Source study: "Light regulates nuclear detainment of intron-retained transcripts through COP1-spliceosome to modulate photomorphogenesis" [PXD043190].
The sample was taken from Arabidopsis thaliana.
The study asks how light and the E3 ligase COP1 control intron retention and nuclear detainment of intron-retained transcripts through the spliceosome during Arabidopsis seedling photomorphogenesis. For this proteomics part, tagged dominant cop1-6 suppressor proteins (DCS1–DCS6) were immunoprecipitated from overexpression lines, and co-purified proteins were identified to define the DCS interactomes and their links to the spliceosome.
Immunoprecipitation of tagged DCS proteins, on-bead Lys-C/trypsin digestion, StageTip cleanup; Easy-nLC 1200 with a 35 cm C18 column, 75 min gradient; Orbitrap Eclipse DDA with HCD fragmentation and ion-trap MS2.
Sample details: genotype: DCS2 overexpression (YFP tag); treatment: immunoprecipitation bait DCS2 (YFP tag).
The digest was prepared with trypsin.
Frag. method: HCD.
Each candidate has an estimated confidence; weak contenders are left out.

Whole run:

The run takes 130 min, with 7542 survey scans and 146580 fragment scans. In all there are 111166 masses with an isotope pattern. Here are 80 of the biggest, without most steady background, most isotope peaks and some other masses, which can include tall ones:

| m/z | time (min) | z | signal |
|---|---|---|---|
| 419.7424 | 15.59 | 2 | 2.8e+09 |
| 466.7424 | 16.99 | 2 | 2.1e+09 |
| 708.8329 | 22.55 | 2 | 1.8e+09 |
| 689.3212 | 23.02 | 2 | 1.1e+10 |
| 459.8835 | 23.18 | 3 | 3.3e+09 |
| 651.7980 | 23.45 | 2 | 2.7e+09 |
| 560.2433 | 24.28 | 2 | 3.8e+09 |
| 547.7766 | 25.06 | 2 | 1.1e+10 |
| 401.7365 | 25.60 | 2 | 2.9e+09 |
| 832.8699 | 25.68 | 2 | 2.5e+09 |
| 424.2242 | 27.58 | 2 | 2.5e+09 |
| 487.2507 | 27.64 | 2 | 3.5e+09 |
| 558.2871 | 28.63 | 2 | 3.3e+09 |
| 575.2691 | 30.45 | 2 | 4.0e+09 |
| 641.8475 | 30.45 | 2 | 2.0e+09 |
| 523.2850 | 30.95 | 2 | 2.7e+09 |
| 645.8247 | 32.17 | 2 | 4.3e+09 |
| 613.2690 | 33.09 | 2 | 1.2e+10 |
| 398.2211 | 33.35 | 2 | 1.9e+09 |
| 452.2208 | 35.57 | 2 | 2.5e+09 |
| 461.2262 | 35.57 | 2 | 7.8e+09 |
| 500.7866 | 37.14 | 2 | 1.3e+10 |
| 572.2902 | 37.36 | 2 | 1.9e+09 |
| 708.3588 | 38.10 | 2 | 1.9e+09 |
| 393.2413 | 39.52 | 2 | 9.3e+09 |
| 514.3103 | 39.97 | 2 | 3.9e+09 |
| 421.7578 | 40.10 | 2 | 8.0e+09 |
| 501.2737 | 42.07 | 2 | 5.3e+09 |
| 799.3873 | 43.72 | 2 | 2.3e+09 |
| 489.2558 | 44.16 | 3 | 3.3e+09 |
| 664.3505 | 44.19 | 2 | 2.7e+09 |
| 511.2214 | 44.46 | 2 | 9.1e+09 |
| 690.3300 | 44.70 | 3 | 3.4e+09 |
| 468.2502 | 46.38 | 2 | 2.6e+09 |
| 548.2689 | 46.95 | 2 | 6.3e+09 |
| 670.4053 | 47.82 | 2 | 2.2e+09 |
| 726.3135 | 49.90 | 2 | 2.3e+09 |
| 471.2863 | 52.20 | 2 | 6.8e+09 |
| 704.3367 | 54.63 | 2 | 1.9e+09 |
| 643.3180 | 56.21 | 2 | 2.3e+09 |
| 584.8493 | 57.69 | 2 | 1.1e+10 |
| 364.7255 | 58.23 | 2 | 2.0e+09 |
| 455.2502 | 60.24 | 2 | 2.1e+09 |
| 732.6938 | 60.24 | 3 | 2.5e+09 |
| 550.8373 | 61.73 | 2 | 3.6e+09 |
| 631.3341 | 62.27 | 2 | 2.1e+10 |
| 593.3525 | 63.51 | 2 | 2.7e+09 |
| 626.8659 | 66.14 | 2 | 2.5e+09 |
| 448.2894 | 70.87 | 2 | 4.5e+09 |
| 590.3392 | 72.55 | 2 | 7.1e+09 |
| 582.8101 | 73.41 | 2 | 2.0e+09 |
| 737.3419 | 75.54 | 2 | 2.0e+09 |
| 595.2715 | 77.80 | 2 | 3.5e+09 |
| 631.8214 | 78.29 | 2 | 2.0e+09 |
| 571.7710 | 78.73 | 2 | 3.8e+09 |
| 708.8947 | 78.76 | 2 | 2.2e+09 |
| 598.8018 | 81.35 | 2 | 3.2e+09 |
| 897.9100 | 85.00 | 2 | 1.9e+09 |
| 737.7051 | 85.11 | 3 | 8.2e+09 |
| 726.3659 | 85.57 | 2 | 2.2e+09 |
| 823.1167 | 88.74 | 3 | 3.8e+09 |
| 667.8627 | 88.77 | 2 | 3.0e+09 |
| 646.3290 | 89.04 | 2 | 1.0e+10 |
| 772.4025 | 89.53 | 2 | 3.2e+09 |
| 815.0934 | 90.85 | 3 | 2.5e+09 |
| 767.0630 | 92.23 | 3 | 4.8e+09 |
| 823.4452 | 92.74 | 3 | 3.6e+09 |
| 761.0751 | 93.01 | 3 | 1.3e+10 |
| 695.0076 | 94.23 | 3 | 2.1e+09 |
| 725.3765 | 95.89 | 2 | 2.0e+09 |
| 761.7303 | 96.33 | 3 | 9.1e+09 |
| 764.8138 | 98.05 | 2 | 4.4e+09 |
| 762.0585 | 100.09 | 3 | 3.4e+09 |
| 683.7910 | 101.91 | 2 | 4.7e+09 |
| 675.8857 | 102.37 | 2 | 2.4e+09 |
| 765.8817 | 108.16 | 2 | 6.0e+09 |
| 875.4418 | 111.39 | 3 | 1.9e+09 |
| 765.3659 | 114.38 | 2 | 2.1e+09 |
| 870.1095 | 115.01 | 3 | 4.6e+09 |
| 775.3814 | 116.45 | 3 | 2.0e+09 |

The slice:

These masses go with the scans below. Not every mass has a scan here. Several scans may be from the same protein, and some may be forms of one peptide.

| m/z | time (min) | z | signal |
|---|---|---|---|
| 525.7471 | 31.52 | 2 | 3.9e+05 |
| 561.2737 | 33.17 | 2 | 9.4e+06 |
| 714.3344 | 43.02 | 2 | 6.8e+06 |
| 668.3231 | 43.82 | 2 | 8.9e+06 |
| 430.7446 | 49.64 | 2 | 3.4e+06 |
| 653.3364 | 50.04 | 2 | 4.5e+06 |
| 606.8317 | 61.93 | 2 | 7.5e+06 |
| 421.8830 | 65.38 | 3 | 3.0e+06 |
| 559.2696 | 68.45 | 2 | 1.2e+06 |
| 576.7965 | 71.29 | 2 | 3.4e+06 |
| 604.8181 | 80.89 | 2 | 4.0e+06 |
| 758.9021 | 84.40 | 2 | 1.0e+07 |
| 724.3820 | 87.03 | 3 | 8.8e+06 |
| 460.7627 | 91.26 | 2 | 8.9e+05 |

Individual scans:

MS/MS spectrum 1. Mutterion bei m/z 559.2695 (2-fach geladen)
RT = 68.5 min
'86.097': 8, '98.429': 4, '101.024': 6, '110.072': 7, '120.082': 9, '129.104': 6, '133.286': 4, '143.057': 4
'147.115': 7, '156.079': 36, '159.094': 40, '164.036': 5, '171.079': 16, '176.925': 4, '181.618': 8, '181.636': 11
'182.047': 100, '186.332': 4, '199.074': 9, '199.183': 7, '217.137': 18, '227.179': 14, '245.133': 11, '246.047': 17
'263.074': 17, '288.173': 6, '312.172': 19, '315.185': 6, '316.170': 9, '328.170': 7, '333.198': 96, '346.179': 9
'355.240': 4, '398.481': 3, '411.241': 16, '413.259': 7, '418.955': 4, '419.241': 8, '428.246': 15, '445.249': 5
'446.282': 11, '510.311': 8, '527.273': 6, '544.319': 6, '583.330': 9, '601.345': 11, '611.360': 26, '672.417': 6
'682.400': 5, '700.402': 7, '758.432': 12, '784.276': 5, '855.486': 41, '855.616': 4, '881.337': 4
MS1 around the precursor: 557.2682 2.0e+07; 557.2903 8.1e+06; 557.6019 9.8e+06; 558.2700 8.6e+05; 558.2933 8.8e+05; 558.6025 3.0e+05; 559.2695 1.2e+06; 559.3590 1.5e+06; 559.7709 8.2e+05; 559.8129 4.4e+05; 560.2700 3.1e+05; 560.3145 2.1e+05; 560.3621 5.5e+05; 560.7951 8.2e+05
Interpretation: DM[Oxidation]PFTVVGVH (confident, 99%)
Peak identities: 110.07 [imm H] | 120.08 [imm F] | 156.08 [y1] | 199.07 [b2-CH4SO] | 263.07 [b2] | 312.17 [y3] | 328.17 [internal PFT-H2O] | 346.18 [internal PFT] | 355.24 [internal VVGV] | 411.24 [y4] | 419.24 [y8-H2O++] | 428.25 [y8++] | 445.25 [internal PFTV] | 510.31 [y5] | 544.32 [internal PFTVV] | 601.35 [internal PFTVVG] | 611.36 [y6] | 758.43 [y7] | 855.49 [y8]

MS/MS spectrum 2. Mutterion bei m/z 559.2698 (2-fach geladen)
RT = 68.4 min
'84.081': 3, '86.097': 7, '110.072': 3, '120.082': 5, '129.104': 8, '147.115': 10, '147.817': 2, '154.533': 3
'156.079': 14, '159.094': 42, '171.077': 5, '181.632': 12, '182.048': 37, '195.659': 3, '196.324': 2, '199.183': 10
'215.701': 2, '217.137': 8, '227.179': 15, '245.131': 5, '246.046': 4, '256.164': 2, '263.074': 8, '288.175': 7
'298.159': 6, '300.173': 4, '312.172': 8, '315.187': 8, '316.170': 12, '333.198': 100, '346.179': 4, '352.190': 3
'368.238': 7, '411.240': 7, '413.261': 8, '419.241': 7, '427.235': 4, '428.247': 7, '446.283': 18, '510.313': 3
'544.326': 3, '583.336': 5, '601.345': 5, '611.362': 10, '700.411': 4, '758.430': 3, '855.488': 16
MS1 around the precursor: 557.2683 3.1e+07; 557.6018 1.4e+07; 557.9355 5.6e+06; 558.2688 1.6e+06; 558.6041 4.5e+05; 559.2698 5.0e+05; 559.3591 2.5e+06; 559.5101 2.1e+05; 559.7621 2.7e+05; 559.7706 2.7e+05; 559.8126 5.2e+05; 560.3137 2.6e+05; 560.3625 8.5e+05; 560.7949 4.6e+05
The same precursor as scan 1 and at about the same time. Shared peaks include that scan's y1, y3, y4, y5, y6, y7, y8 and y8++.
Interpretation: DM[Oxidation]PFTVVGVH (confident, 99%)
Peak identities: 110.07 [imm H] | 120.08 [imm F] | 156.08 [y1] | 263.07 [b2] | 312.17 [y3] | 411.24 [y4] | 419.24 [y8-H2O++] | 428.25 [y8++] | 510.31 [y5] | 611.36 [y6] | 758.43 [y7] | 855.49 [y8]

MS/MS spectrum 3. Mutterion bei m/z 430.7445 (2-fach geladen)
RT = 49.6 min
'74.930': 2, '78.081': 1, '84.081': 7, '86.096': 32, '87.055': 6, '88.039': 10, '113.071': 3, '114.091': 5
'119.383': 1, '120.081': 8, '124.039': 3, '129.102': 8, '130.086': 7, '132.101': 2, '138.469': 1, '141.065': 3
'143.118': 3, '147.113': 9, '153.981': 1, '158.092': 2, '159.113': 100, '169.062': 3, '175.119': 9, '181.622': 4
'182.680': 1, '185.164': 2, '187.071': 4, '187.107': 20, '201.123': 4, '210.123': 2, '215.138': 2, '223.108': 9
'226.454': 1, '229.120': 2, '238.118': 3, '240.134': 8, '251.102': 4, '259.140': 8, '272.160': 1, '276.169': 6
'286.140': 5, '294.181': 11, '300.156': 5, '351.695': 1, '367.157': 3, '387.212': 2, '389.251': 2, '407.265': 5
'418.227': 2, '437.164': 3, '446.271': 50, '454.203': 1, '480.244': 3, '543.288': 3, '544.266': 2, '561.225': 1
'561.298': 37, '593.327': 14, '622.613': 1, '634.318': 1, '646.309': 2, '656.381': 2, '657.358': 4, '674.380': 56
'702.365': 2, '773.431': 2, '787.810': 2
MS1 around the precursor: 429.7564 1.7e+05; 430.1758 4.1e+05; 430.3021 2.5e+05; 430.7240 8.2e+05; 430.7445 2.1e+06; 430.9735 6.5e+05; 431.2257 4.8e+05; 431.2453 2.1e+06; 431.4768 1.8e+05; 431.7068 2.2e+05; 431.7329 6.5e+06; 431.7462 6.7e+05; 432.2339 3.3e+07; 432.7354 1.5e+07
Interpretation: SVLDGITR (confident, 99%)
Peak identities: 86.10 [imm L/I] | 88.04 [imm D] | 158.09 [y1-NH3] | 159.11 [a2] | 175.12 [y1] | 187.11 [b2] | 201.12 [internal LD-CO] | 215.14 [internal IT] | 229.12 [internal LD] | 259.14 [y2-NH3] | 272.16 [internal GIT] | 276.17 [y2] | 286.14 [internal LDG] | 389.25 [y3] | 446.27 [y4] | 543.29 [y5-H2O] | 561.30 [y5] | 657.36 [y6-NH3] | 674.38 [y6]

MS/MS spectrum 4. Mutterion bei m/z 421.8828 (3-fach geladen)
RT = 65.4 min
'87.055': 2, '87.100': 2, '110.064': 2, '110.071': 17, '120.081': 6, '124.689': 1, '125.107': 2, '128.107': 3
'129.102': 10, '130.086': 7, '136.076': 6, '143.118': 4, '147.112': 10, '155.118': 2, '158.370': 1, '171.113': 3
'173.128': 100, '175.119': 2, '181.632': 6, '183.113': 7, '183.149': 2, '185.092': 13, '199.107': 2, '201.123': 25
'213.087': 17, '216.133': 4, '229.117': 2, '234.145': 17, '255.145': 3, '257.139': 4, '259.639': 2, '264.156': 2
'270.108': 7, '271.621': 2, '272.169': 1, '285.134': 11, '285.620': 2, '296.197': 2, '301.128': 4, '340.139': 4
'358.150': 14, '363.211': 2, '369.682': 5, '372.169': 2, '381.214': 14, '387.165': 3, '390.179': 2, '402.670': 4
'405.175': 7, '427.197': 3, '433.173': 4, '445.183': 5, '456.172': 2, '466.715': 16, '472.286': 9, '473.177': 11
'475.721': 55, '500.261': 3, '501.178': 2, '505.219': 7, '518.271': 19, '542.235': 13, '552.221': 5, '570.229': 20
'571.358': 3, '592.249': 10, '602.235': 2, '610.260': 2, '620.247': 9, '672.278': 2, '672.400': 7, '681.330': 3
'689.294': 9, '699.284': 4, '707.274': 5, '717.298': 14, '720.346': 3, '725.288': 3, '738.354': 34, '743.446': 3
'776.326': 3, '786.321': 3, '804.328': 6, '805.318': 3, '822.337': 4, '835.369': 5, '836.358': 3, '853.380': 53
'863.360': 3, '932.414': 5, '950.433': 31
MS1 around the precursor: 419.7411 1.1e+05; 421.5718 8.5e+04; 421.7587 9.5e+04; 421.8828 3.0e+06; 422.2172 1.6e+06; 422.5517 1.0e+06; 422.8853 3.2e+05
Interpretation: ISLPDGYHFSK (confident, 99%)
Peak identities: 110.07 [imm H] | 120.08 [imm F] | 129.10 [y1-H2O] | 130.09 [y1-NH3] | 136.08 [imm Y] | 147.11 [y1] | 173.13 [a2] | 183.11 [b2-H2O] | 185.09 [internal PD-CO] | 201.12 [b2] | 213.09 [internal PD] | 216.13 [y2-H2O] | 234.15 [y2] | 257.14 [internal HF-CO] | 259.64 [y4++] | 270.11 [internal PDG] | 285.13 [internal HF] | 296.20 [b3-H2O] | 301.13 [internal YH] | 358.15 [internal GYH] | 369.68 [y6++] | 372.17 [internal HFS] | 381.21 [y3] | 427.20 [y7++] | 433.17 [internal PDGY] | 466.72 [y8-H2O++] | 473.18 [internal DGYH] | 475.72 [y8++] | 500.26 [y4-H2O] | 505.22 [internal GYHF] | 518.27 [y4] | 570.23 [internal PDGYH] | 681.33 [y5] | 717.30 [internal PDGYHF] | 720.35 [y6-H2O] | 738.35 [y6] | 835.37 [y7-H2O] | 836.36 [y7-NH3] | 853.38 [y7] | 932.41 [y8-H2O] | 950.43 [y8]

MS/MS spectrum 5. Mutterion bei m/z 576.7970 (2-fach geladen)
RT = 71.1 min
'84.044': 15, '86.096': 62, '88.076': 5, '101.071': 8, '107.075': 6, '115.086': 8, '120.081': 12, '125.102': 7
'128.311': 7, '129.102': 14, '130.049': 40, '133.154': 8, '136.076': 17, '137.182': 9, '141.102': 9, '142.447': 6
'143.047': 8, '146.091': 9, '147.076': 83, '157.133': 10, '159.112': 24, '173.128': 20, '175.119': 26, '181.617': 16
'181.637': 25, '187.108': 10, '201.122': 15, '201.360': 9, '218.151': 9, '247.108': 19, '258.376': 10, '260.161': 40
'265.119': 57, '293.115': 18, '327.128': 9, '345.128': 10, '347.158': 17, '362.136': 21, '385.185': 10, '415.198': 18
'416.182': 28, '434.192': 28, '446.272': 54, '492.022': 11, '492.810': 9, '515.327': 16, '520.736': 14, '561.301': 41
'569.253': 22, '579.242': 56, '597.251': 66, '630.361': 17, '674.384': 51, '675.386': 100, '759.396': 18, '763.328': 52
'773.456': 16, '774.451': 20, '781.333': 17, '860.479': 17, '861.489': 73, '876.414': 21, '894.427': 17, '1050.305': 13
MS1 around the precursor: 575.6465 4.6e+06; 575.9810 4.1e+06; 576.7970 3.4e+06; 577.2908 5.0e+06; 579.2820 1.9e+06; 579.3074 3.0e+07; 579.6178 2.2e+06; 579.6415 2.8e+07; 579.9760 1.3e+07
Relative to scan 3, this peptide measures about 292.11 Da heavier. Recurring here: that scan's y1, y4, y5 and y6.
Interpretation: EYSVLDGITR (confident, 99%)
Peak identities: 84.04 [imm E-H2O] | 86.10 [imm L/I] | 136.08 [imm Y] | 175.12 [y1] | 265.12 [a2] | 293.12 [b2] | 362.14 [b3-H2O] | 446.27 [y4] | 561.30 [y5] | 674.38 [y6] | 773.46 [y7] | 860.48 [y8]

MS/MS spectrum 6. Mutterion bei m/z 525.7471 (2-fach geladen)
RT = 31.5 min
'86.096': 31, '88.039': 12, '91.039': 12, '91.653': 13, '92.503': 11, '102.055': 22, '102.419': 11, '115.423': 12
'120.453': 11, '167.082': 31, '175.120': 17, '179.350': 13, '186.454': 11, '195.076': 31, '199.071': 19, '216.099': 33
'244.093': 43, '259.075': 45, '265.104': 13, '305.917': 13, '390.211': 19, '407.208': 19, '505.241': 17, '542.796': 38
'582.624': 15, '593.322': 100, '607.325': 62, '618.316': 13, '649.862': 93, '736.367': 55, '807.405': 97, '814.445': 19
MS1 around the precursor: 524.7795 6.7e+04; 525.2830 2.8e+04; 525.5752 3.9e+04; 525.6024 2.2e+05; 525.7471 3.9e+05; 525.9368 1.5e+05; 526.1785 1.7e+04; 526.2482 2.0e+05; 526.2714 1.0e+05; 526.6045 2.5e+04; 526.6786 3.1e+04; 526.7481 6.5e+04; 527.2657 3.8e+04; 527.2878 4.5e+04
Interpretation: NEAESLTMR (confident, 99%)
Peak identities: 86.10 [imm L/I] | 102.06 [imm E] | 175.12 [y1] | 216.10 [a2] | 244.09 [b2] | 407.21 [y3] | 607.33 [y5] | 736.37 [y6] | 807.41 [y7]

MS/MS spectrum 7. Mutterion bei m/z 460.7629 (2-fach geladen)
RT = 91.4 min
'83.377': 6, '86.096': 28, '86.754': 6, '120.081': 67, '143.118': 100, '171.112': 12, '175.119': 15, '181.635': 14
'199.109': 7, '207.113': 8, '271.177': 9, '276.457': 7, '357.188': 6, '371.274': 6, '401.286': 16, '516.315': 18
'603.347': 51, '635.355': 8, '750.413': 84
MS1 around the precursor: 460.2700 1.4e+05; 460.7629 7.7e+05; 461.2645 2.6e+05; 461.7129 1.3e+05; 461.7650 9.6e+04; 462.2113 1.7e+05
Interpretation: VAFDSLLR (likely, 70%); else none of these (unlikely, 30%)
Peak identities: 86.10 [imm L/I] | 120.08 [imm F] | 143.12 [a2] | 171.11 [b2] | 175.12 [y1] | 271.18 [y2-NH3] | 401.29 [y3] | 603.35 [y5] | 750.41 [y6]

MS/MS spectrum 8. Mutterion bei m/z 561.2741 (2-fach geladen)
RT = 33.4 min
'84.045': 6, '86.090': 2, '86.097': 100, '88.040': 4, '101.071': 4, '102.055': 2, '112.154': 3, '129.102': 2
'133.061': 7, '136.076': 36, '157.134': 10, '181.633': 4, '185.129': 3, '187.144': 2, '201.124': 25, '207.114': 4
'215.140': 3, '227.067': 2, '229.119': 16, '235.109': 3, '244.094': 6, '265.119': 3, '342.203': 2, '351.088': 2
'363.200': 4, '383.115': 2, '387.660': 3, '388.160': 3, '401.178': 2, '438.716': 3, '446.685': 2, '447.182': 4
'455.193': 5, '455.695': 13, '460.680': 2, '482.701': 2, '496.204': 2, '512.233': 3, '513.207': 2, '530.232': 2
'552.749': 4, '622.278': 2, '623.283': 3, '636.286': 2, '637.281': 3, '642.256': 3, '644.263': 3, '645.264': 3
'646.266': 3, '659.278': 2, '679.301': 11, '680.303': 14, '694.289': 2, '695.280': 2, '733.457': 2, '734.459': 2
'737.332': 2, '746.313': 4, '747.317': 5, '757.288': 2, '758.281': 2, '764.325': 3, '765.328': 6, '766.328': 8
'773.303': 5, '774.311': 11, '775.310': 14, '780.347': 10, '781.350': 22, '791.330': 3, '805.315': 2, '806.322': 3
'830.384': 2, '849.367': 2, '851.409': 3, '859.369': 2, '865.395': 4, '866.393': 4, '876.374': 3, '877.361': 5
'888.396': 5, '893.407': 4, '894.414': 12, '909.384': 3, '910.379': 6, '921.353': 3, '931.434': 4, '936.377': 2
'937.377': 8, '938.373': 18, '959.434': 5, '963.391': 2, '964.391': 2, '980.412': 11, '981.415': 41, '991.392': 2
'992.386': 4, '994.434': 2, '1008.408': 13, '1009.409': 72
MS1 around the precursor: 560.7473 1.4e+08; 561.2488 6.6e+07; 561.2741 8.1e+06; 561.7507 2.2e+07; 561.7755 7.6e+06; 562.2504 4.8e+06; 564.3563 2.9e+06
Interpretation: unassigned

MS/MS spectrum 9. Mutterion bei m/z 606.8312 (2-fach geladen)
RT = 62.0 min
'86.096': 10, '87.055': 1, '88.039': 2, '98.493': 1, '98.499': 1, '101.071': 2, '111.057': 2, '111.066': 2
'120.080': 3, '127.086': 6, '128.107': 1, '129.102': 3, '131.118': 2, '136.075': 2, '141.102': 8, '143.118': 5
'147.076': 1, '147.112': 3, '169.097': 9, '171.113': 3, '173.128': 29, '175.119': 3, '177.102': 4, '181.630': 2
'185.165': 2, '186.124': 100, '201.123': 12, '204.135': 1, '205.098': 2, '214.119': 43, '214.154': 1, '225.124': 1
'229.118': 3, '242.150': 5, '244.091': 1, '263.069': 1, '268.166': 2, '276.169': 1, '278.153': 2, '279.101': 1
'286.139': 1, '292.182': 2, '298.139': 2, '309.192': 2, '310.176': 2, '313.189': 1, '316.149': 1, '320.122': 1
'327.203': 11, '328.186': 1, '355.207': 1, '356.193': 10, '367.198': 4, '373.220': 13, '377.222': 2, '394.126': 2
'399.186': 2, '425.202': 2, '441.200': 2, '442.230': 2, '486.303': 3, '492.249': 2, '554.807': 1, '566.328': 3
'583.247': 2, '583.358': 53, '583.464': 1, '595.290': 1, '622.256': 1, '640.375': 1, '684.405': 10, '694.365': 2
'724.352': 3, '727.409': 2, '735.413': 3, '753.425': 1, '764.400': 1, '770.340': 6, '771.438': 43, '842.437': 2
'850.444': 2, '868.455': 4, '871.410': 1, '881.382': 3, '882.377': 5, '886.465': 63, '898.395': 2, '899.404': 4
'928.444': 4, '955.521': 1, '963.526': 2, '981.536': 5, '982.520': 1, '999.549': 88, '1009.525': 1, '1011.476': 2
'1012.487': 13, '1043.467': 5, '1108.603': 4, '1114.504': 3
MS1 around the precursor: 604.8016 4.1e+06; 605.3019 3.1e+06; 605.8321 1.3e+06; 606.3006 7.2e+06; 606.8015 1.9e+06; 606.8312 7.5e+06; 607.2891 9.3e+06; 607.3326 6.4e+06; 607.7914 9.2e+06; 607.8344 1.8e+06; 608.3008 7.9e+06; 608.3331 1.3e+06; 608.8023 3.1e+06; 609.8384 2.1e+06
Interpretation: NVLDSTPLPTR (confident, 99%)
Peak identities: 86.10 [imm L/I] | 87.06 [a1] | 88.04 [imm D] | 175.12 [y1] | 186.12 [a2] | 201.12 [internal LD-CO] | 214.12 [b2] | 229.12 [internal LD] | 276.17 [y2] | 292.18 [y5++] | 298.14 [internal LDS-H2O] | 309.19 [b3-H2O] | 310.18 [b3-NH3] | 316.15 [internal LDS] | 327.20 [b3] | 328.19 [internal VLD] | 355.21 [y3-H2O] | 356.19 [y3-NH3] | 373.22 [y3] | 425.20 [b4-NH3] | 442.23 [b4] | 486.30 [y4] | 566.33 [y5-NH3] | 583.36 [y5] | 684.41 [y6] | 753.43 [y7-H2O] | 771.44 [y7] | 868.46 [y8-H2O] | 886.47 [y8] | 981.54 [y9-H2O] | 982.52 [y9-NH3] | 999.55 [y9]
Looks chimeric with: VADGFEDIYGK [z=2] - 147.11 [y1] | 171.11 [b2] | 204.14 [y2] | 286.14 [b3] | 367.20 [y3] | 724.35 [y6] | 928.44 [y8] | 1043.47 [y9] | 1114.50 [y10]

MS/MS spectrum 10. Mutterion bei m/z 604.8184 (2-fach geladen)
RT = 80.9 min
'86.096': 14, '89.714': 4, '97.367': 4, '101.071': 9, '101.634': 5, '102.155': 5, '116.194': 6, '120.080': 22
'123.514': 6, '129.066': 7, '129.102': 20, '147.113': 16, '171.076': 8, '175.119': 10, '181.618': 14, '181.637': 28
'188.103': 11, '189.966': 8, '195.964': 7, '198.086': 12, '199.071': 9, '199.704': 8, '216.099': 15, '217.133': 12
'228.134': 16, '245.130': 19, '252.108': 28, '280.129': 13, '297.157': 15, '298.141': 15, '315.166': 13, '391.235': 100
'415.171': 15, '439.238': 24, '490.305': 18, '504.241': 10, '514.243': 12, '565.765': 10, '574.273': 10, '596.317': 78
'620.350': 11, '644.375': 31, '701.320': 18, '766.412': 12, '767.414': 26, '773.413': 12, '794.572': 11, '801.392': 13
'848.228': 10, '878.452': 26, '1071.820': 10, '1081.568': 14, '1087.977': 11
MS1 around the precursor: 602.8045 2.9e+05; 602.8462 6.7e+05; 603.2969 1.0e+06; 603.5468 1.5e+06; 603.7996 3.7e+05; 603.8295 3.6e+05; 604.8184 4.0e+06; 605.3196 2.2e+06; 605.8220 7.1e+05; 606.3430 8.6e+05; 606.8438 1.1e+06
Interpretation: QSVQFEVPFK (confident, 99%)
Peak identities: 101.07 [a1] | 120.08 [imm F] | 129.10 [y1-H2O] | 147.11 [y1] | 188.10 [a2] | 198.09 [b2-H2O] | 199.07 [b2-NH3] | 216.10 [b2] | 217.13 [internal PF-CO] | 228.13 [internal VQ] | 245.13 [internal PF] | 297.16 [b3-H2O] | 298.14 [b3-NH3] | 315.17 [b3] | 391.24 [y3] | 490.31 [y4] | 596.32 [precursor-NH3++] | 701.32 [b6-H2O] | 766.41 [y6] | 801.39 [b7-NH3]

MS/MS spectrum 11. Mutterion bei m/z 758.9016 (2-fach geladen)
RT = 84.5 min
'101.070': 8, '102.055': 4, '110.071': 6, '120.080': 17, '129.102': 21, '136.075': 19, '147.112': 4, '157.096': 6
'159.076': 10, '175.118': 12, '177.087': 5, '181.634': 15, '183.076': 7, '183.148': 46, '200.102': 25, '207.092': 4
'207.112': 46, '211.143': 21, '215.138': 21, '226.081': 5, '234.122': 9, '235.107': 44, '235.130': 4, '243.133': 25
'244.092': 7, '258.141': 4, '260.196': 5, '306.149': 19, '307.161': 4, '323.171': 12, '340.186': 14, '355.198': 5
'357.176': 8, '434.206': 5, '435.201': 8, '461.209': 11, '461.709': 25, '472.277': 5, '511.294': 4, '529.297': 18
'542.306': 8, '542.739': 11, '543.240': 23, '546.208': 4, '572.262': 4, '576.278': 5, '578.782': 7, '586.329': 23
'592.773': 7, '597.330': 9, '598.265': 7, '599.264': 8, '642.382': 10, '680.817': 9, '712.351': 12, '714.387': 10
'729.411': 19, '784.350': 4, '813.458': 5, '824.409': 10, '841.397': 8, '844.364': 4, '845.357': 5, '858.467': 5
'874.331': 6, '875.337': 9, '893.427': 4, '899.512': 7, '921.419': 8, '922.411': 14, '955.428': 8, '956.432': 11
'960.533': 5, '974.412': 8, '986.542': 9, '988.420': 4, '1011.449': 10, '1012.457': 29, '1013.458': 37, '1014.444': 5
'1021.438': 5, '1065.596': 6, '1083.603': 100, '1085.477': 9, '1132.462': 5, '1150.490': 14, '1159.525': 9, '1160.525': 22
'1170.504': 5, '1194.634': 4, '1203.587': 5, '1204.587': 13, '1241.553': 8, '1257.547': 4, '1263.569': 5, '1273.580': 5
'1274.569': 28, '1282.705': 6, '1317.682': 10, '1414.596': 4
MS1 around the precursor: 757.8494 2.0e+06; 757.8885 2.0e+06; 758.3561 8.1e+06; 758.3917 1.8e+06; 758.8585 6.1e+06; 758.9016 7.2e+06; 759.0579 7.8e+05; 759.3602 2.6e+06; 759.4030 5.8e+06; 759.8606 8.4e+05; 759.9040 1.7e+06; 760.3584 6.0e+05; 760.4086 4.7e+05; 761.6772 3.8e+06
Interpretation: SFAQPSGISLGPDLK (confident, 99%)
Peak identities: 101.07 [imm Q] | 120.08 [imm F] | 129.10 [y1-H2O] | 147.11 [y1] | 207.11 [a2] | 235.11 [b2] | 260.20 [y2] | 306.15 [b3] | 355.20 [internal PSGI] | 434.21 [b4] | 472.28 [y4] | 511.29 [y5-H2O] | 529.30 [y5] | 542.31 [y11++] | 597.33 [y12-H2O++] | 642.38 [y6] | 729.41 [y7] | 899.51 [y9] | 986.54 [y10] | 1065.60 [y11-H2O] | 1083.60 [y11] | 1194.63 [y12-NH3] | 1282.71 [y13]

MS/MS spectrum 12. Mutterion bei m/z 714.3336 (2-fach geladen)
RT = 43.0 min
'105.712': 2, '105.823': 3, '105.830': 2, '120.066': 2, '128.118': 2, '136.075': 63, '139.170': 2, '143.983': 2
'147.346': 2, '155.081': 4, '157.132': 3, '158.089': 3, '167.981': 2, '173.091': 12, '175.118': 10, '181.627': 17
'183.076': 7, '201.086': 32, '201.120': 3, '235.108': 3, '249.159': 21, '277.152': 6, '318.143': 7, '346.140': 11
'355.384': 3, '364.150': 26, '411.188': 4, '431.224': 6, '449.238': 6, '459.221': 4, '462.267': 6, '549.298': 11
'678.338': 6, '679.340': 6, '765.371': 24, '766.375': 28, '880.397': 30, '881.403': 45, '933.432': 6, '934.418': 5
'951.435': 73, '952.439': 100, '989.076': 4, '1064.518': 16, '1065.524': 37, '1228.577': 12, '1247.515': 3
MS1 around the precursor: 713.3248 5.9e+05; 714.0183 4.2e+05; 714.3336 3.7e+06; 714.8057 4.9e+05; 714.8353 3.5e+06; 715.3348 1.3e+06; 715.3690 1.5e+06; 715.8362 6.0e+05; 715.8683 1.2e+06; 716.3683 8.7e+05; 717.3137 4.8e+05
Interpretation: EAYIADSESSSIR (confident, 99%)
Peak identities: 136.08 [imm Y] | 173.09 [a2] | 175.12 [y1] | 183.08 [b2-H2O] | 201.09 [b2] | 235.11 [internal AY] | 249.16 [internal YI-CO] | 277.15 [internal YI] | 346.14 [b3-H2O] | 364.15 [b3] | 459.22 [b4-H2O] | 462.27 [y4] | 549.30 [y5] | 678.34 [y6] | 765.37 [y7] | 880.40 [y8] | 933.43 [y9-H2O] | 951.44 [y9] | 1064.52 [y10]

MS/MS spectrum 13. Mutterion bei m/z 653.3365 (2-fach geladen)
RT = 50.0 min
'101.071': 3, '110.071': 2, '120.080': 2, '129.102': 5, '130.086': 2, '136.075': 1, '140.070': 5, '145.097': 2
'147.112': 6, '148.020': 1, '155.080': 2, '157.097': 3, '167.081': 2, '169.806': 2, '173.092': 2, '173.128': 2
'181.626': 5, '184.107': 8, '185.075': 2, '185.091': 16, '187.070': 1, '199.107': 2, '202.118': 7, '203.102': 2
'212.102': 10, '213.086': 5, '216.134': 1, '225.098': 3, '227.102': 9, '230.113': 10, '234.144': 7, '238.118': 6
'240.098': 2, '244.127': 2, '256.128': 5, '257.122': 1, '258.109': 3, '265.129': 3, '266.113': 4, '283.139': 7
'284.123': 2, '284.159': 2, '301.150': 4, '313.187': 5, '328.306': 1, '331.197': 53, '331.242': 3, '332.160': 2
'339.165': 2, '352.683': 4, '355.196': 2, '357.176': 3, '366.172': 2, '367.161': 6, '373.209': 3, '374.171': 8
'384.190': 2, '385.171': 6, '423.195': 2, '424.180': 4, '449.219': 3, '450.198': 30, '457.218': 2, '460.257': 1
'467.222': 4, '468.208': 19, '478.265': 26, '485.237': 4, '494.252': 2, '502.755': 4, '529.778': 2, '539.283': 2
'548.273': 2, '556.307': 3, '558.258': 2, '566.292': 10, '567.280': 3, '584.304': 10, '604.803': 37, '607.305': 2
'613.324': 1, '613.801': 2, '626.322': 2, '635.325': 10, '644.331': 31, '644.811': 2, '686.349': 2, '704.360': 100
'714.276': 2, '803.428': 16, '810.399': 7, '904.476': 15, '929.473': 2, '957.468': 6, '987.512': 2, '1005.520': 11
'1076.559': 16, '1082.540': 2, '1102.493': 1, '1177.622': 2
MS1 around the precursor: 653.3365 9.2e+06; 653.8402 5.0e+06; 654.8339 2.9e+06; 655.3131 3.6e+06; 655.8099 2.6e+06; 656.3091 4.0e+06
Interpretation: QTATTVPEFPSK (confident, 99%)
Peak identities: 101.07 [a1] | 120.08 [imm F] | 129.10 [y1-H2O] | 130.09 [y1-NH3] | 145.10 [internal TA-CO] | 147.11 [y1] | 155.08 [internal TA-H2O] | 157.10 [internal PS-CO] | 167.08 [internal PS-H2O] | 173.09 [internal TA] | 185.09 [internal PS] | 199.11 [internal PE-CO] | 202.12 [a2] | 203.10 [internal TT] | 212.10 [b2-H2O] | 213.09 [b2-NH3] | 216.13 [y2-H2O] | 227.10 [internal PE] | 230.11 [b2] | 234.14 [y2] | 283.14 [b3-H2O] | 284.12 [b3-NH3] | 301.15 [b3] | 313.19 [y3-H2O] | 331.20 [y3] | 332.16 [internal FPS] | 352.68 [y6++] | 373.21 [internal ATTV] | 374.17 [internal PEF] | 384.19 [b4-H2O] | 385.17 [b4-NH3] | 460.26 [y4-H2O] | 478.27 [y4] | 485.24 [b5-H2O] | 529.78 [y10-H2O++] | 558.26 [internal PEFPS] | 584.30 [b6-H2O] | 607.31 [y5] | 644.33 [precursor-H2O++] | 686.35 [y6-H2O] | 704.36 [y6] | 803.43 [y7] | 810.40 [b8-H2O] | 904.48 [y8] | 957.47 [b9-H2O] | 987.51 [y9-H2O] | 1005.52 [y9] | 1076.56 [y10]

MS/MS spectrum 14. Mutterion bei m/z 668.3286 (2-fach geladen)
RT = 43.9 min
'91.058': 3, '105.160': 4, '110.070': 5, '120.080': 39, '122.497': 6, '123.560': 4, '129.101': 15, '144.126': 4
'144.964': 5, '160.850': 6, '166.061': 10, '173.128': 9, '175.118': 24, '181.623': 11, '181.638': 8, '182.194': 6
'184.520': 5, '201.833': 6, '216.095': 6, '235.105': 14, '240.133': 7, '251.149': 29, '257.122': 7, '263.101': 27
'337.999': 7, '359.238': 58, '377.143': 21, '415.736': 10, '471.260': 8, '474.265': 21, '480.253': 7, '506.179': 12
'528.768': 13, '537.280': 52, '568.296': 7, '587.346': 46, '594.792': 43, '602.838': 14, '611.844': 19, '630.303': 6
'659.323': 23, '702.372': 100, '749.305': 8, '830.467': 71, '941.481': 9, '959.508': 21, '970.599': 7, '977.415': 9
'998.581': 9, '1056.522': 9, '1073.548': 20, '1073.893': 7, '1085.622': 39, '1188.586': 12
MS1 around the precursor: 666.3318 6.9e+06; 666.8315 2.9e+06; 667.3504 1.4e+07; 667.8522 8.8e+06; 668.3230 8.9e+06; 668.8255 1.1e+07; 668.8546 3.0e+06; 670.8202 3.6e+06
Interpretation: FDNEKDLDAIR (confident, 99%)
Peak identities: 120.08 [imm F] | 175.12 [y1] | 235.11 [a2] | 263.10 [b2] | 359.24 [y3] | 377.14 [b3] | 415.74 [y7++] | 474.27 [y4] | 480.25 [y8++] | 506.18 [b4] | 528.77 [y9-NH3++] | 537.28 [y9++] | 587.35 [y5] | 594.79 [y10++] | 659.32 [precursor-H2O++] | 702.37 [y6] | 749.31 [b6] | 830.47 [y7] | 959.51 [y8] | 977.42 [b8] | 1056.52 [y9-NH3] | 1073.55 [y9] | 1188.59 [y10]

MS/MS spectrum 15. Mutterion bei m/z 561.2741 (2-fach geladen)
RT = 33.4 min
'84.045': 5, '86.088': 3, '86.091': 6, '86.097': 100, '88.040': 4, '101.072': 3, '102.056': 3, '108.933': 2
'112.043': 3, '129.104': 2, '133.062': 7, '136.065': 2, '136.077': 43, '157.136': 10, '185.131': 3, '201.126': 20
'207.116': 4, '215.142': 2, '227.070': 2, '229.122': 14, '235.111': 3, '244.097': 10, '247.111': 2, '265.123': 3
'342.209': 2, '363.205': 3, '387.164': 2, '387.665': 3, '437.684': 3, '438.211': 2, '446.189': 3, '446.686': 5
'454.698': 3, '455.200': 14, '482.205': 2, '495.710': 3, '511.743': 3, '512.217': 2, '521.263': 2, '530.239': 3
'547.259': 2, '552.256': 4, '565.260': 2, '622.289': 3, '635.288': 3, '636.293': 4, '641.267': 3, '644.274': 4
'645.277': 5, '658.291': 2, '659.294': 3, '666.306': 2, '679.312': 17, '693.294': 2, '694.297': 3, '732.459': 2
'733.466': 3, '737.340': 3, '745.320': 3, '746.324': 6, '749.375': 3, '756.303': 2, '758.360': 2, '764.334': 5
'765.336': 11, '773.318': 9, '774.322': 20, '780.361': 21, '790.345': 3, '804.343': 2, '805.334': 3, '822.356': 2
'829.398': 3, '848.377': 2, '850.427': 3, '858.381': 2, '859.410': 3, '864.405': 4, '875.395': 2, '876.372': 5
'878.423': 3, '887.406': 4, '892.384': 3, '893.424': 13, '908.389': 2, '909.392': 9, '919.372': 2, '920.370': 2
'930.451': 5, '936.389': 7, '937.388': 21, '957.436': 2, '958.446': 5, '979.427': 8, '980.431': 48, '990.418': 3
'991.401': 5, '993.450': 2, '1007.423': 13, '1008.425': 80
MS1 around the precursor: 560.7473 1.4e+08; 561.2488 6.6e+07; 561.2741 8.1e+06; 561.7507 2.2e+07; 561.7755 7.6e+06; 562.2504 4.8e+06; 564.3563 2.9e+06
Interpretation: DILTGGSDSTR (likely, 70%); else none of these (unlikely, 30%)
Peak identities: 86.10 [imm L/I] | 88.04 [a1] | 201.13 [a2] | 229.12 [b2] | 342.21 [b3] | 363.21 [y3] | 547.26 [y5-H2O] | 622.29 [y6] | 679.31 [y7] | 780.36 [y8]

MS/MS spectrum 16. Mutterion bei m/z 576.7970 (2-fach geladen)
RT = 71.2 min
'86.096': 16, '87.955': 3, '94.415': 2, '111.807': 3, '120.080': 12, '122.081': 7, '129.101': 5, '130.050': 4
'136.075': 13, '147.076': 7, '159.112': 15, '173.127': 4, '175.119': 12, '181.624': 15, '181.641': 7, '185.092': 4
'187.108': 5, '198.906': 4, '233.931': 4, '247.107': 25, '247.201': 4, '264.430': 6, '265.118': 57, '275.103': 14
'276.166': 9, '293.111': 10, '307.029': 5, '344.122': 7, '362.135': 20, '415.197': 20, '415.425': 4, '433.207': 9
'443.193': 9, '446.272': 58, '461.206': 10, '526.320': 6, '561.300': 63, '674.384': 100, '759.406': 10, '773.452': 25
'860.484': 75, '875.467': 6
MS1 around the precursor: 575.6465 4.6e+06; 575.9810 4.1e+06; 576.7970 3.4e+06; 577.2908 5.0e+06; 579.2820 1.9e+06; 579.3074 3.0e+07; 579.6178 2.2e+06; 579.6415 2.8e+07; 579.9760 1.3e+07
Same precursor as scan 5 and at about the same time. Shared peaks include scan 5's b2, y1, y4, y5, y6, y7 and y8.
Interpretation: EYSVLDGITR (confident, 99%)
Peak identities: 86.10 [imm L/I] | 136.08 [imm Y] | 159.11 [internal SV-CO] | 175.12 [y1] | 187.11 [internal SV] | 265.12 [a2] | 275.10 [b2-H2O] | 276.17 [y2] | 293.11 [b2] | 362.14 [b3-H2O] | 446.27 [y4] | 461.21 [b4-H2O] | 561.30 [y5] | 674.38 [y6] | 773.45 [y7] | 860.48 [y8]

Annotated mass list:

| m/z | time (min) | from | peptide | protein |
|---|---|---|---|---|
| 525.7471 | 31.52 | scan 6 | NEAESLTMR | SWI3D |
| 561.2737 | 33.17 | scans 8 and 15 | DILTGGSDSTR (uncertain) | SOQ1, if the peptide is right |
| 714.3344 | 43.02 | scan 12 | EAYIADSESSSIR | SOQ1 |
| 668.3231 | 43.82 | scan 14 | FDNEKDLDAIR | SOQ1 |
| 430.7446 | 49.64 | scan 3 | SVLDGITR | SOQ1 |
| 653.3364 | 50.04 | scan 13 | QTATTVPEFPSK | SOQ1 |
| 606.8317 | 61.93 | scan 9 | NVLDSTPLPTR | SOQ1 |
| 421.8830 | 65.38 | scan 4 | ISLPDGYHFSK | SOQ1 |
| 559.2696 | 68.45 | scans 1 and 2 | DM[Oxidation]PFTVVGVH | SOQ1 |
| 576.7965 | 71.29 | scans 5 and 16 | EYSVLDGITR | SOQ1 |
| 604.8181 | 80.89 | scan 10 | QSVQFEVPFK | SOQ1 |
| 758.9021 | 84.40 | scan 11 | SFAQPSGISLGPDLK | SOQ1 |
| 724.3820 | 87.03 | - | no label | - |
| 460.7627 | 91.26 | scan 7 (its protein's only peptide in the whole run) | VAFDSLLR (uncertain) | Ubiquitin-like protease family profile domain-containing protein (A0A178VSC7), if the peptide is right (rests on one peptide) |

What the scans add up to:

- Scans 1, 2, 3, 4, 5, 9, 10, 11, 12, 13, 14 and 16: 10 peptides of Protein SUPPRESSOR OF QUENCHING 1, chloroplastic (SOQ1, Q8VZ10). These scans cover residues 391-402, 450-459, 463-473, 542-552, 708-717, 737-764, 942-952 and 1015-1024 of its 1055 residues. Scan 15 may belong here too.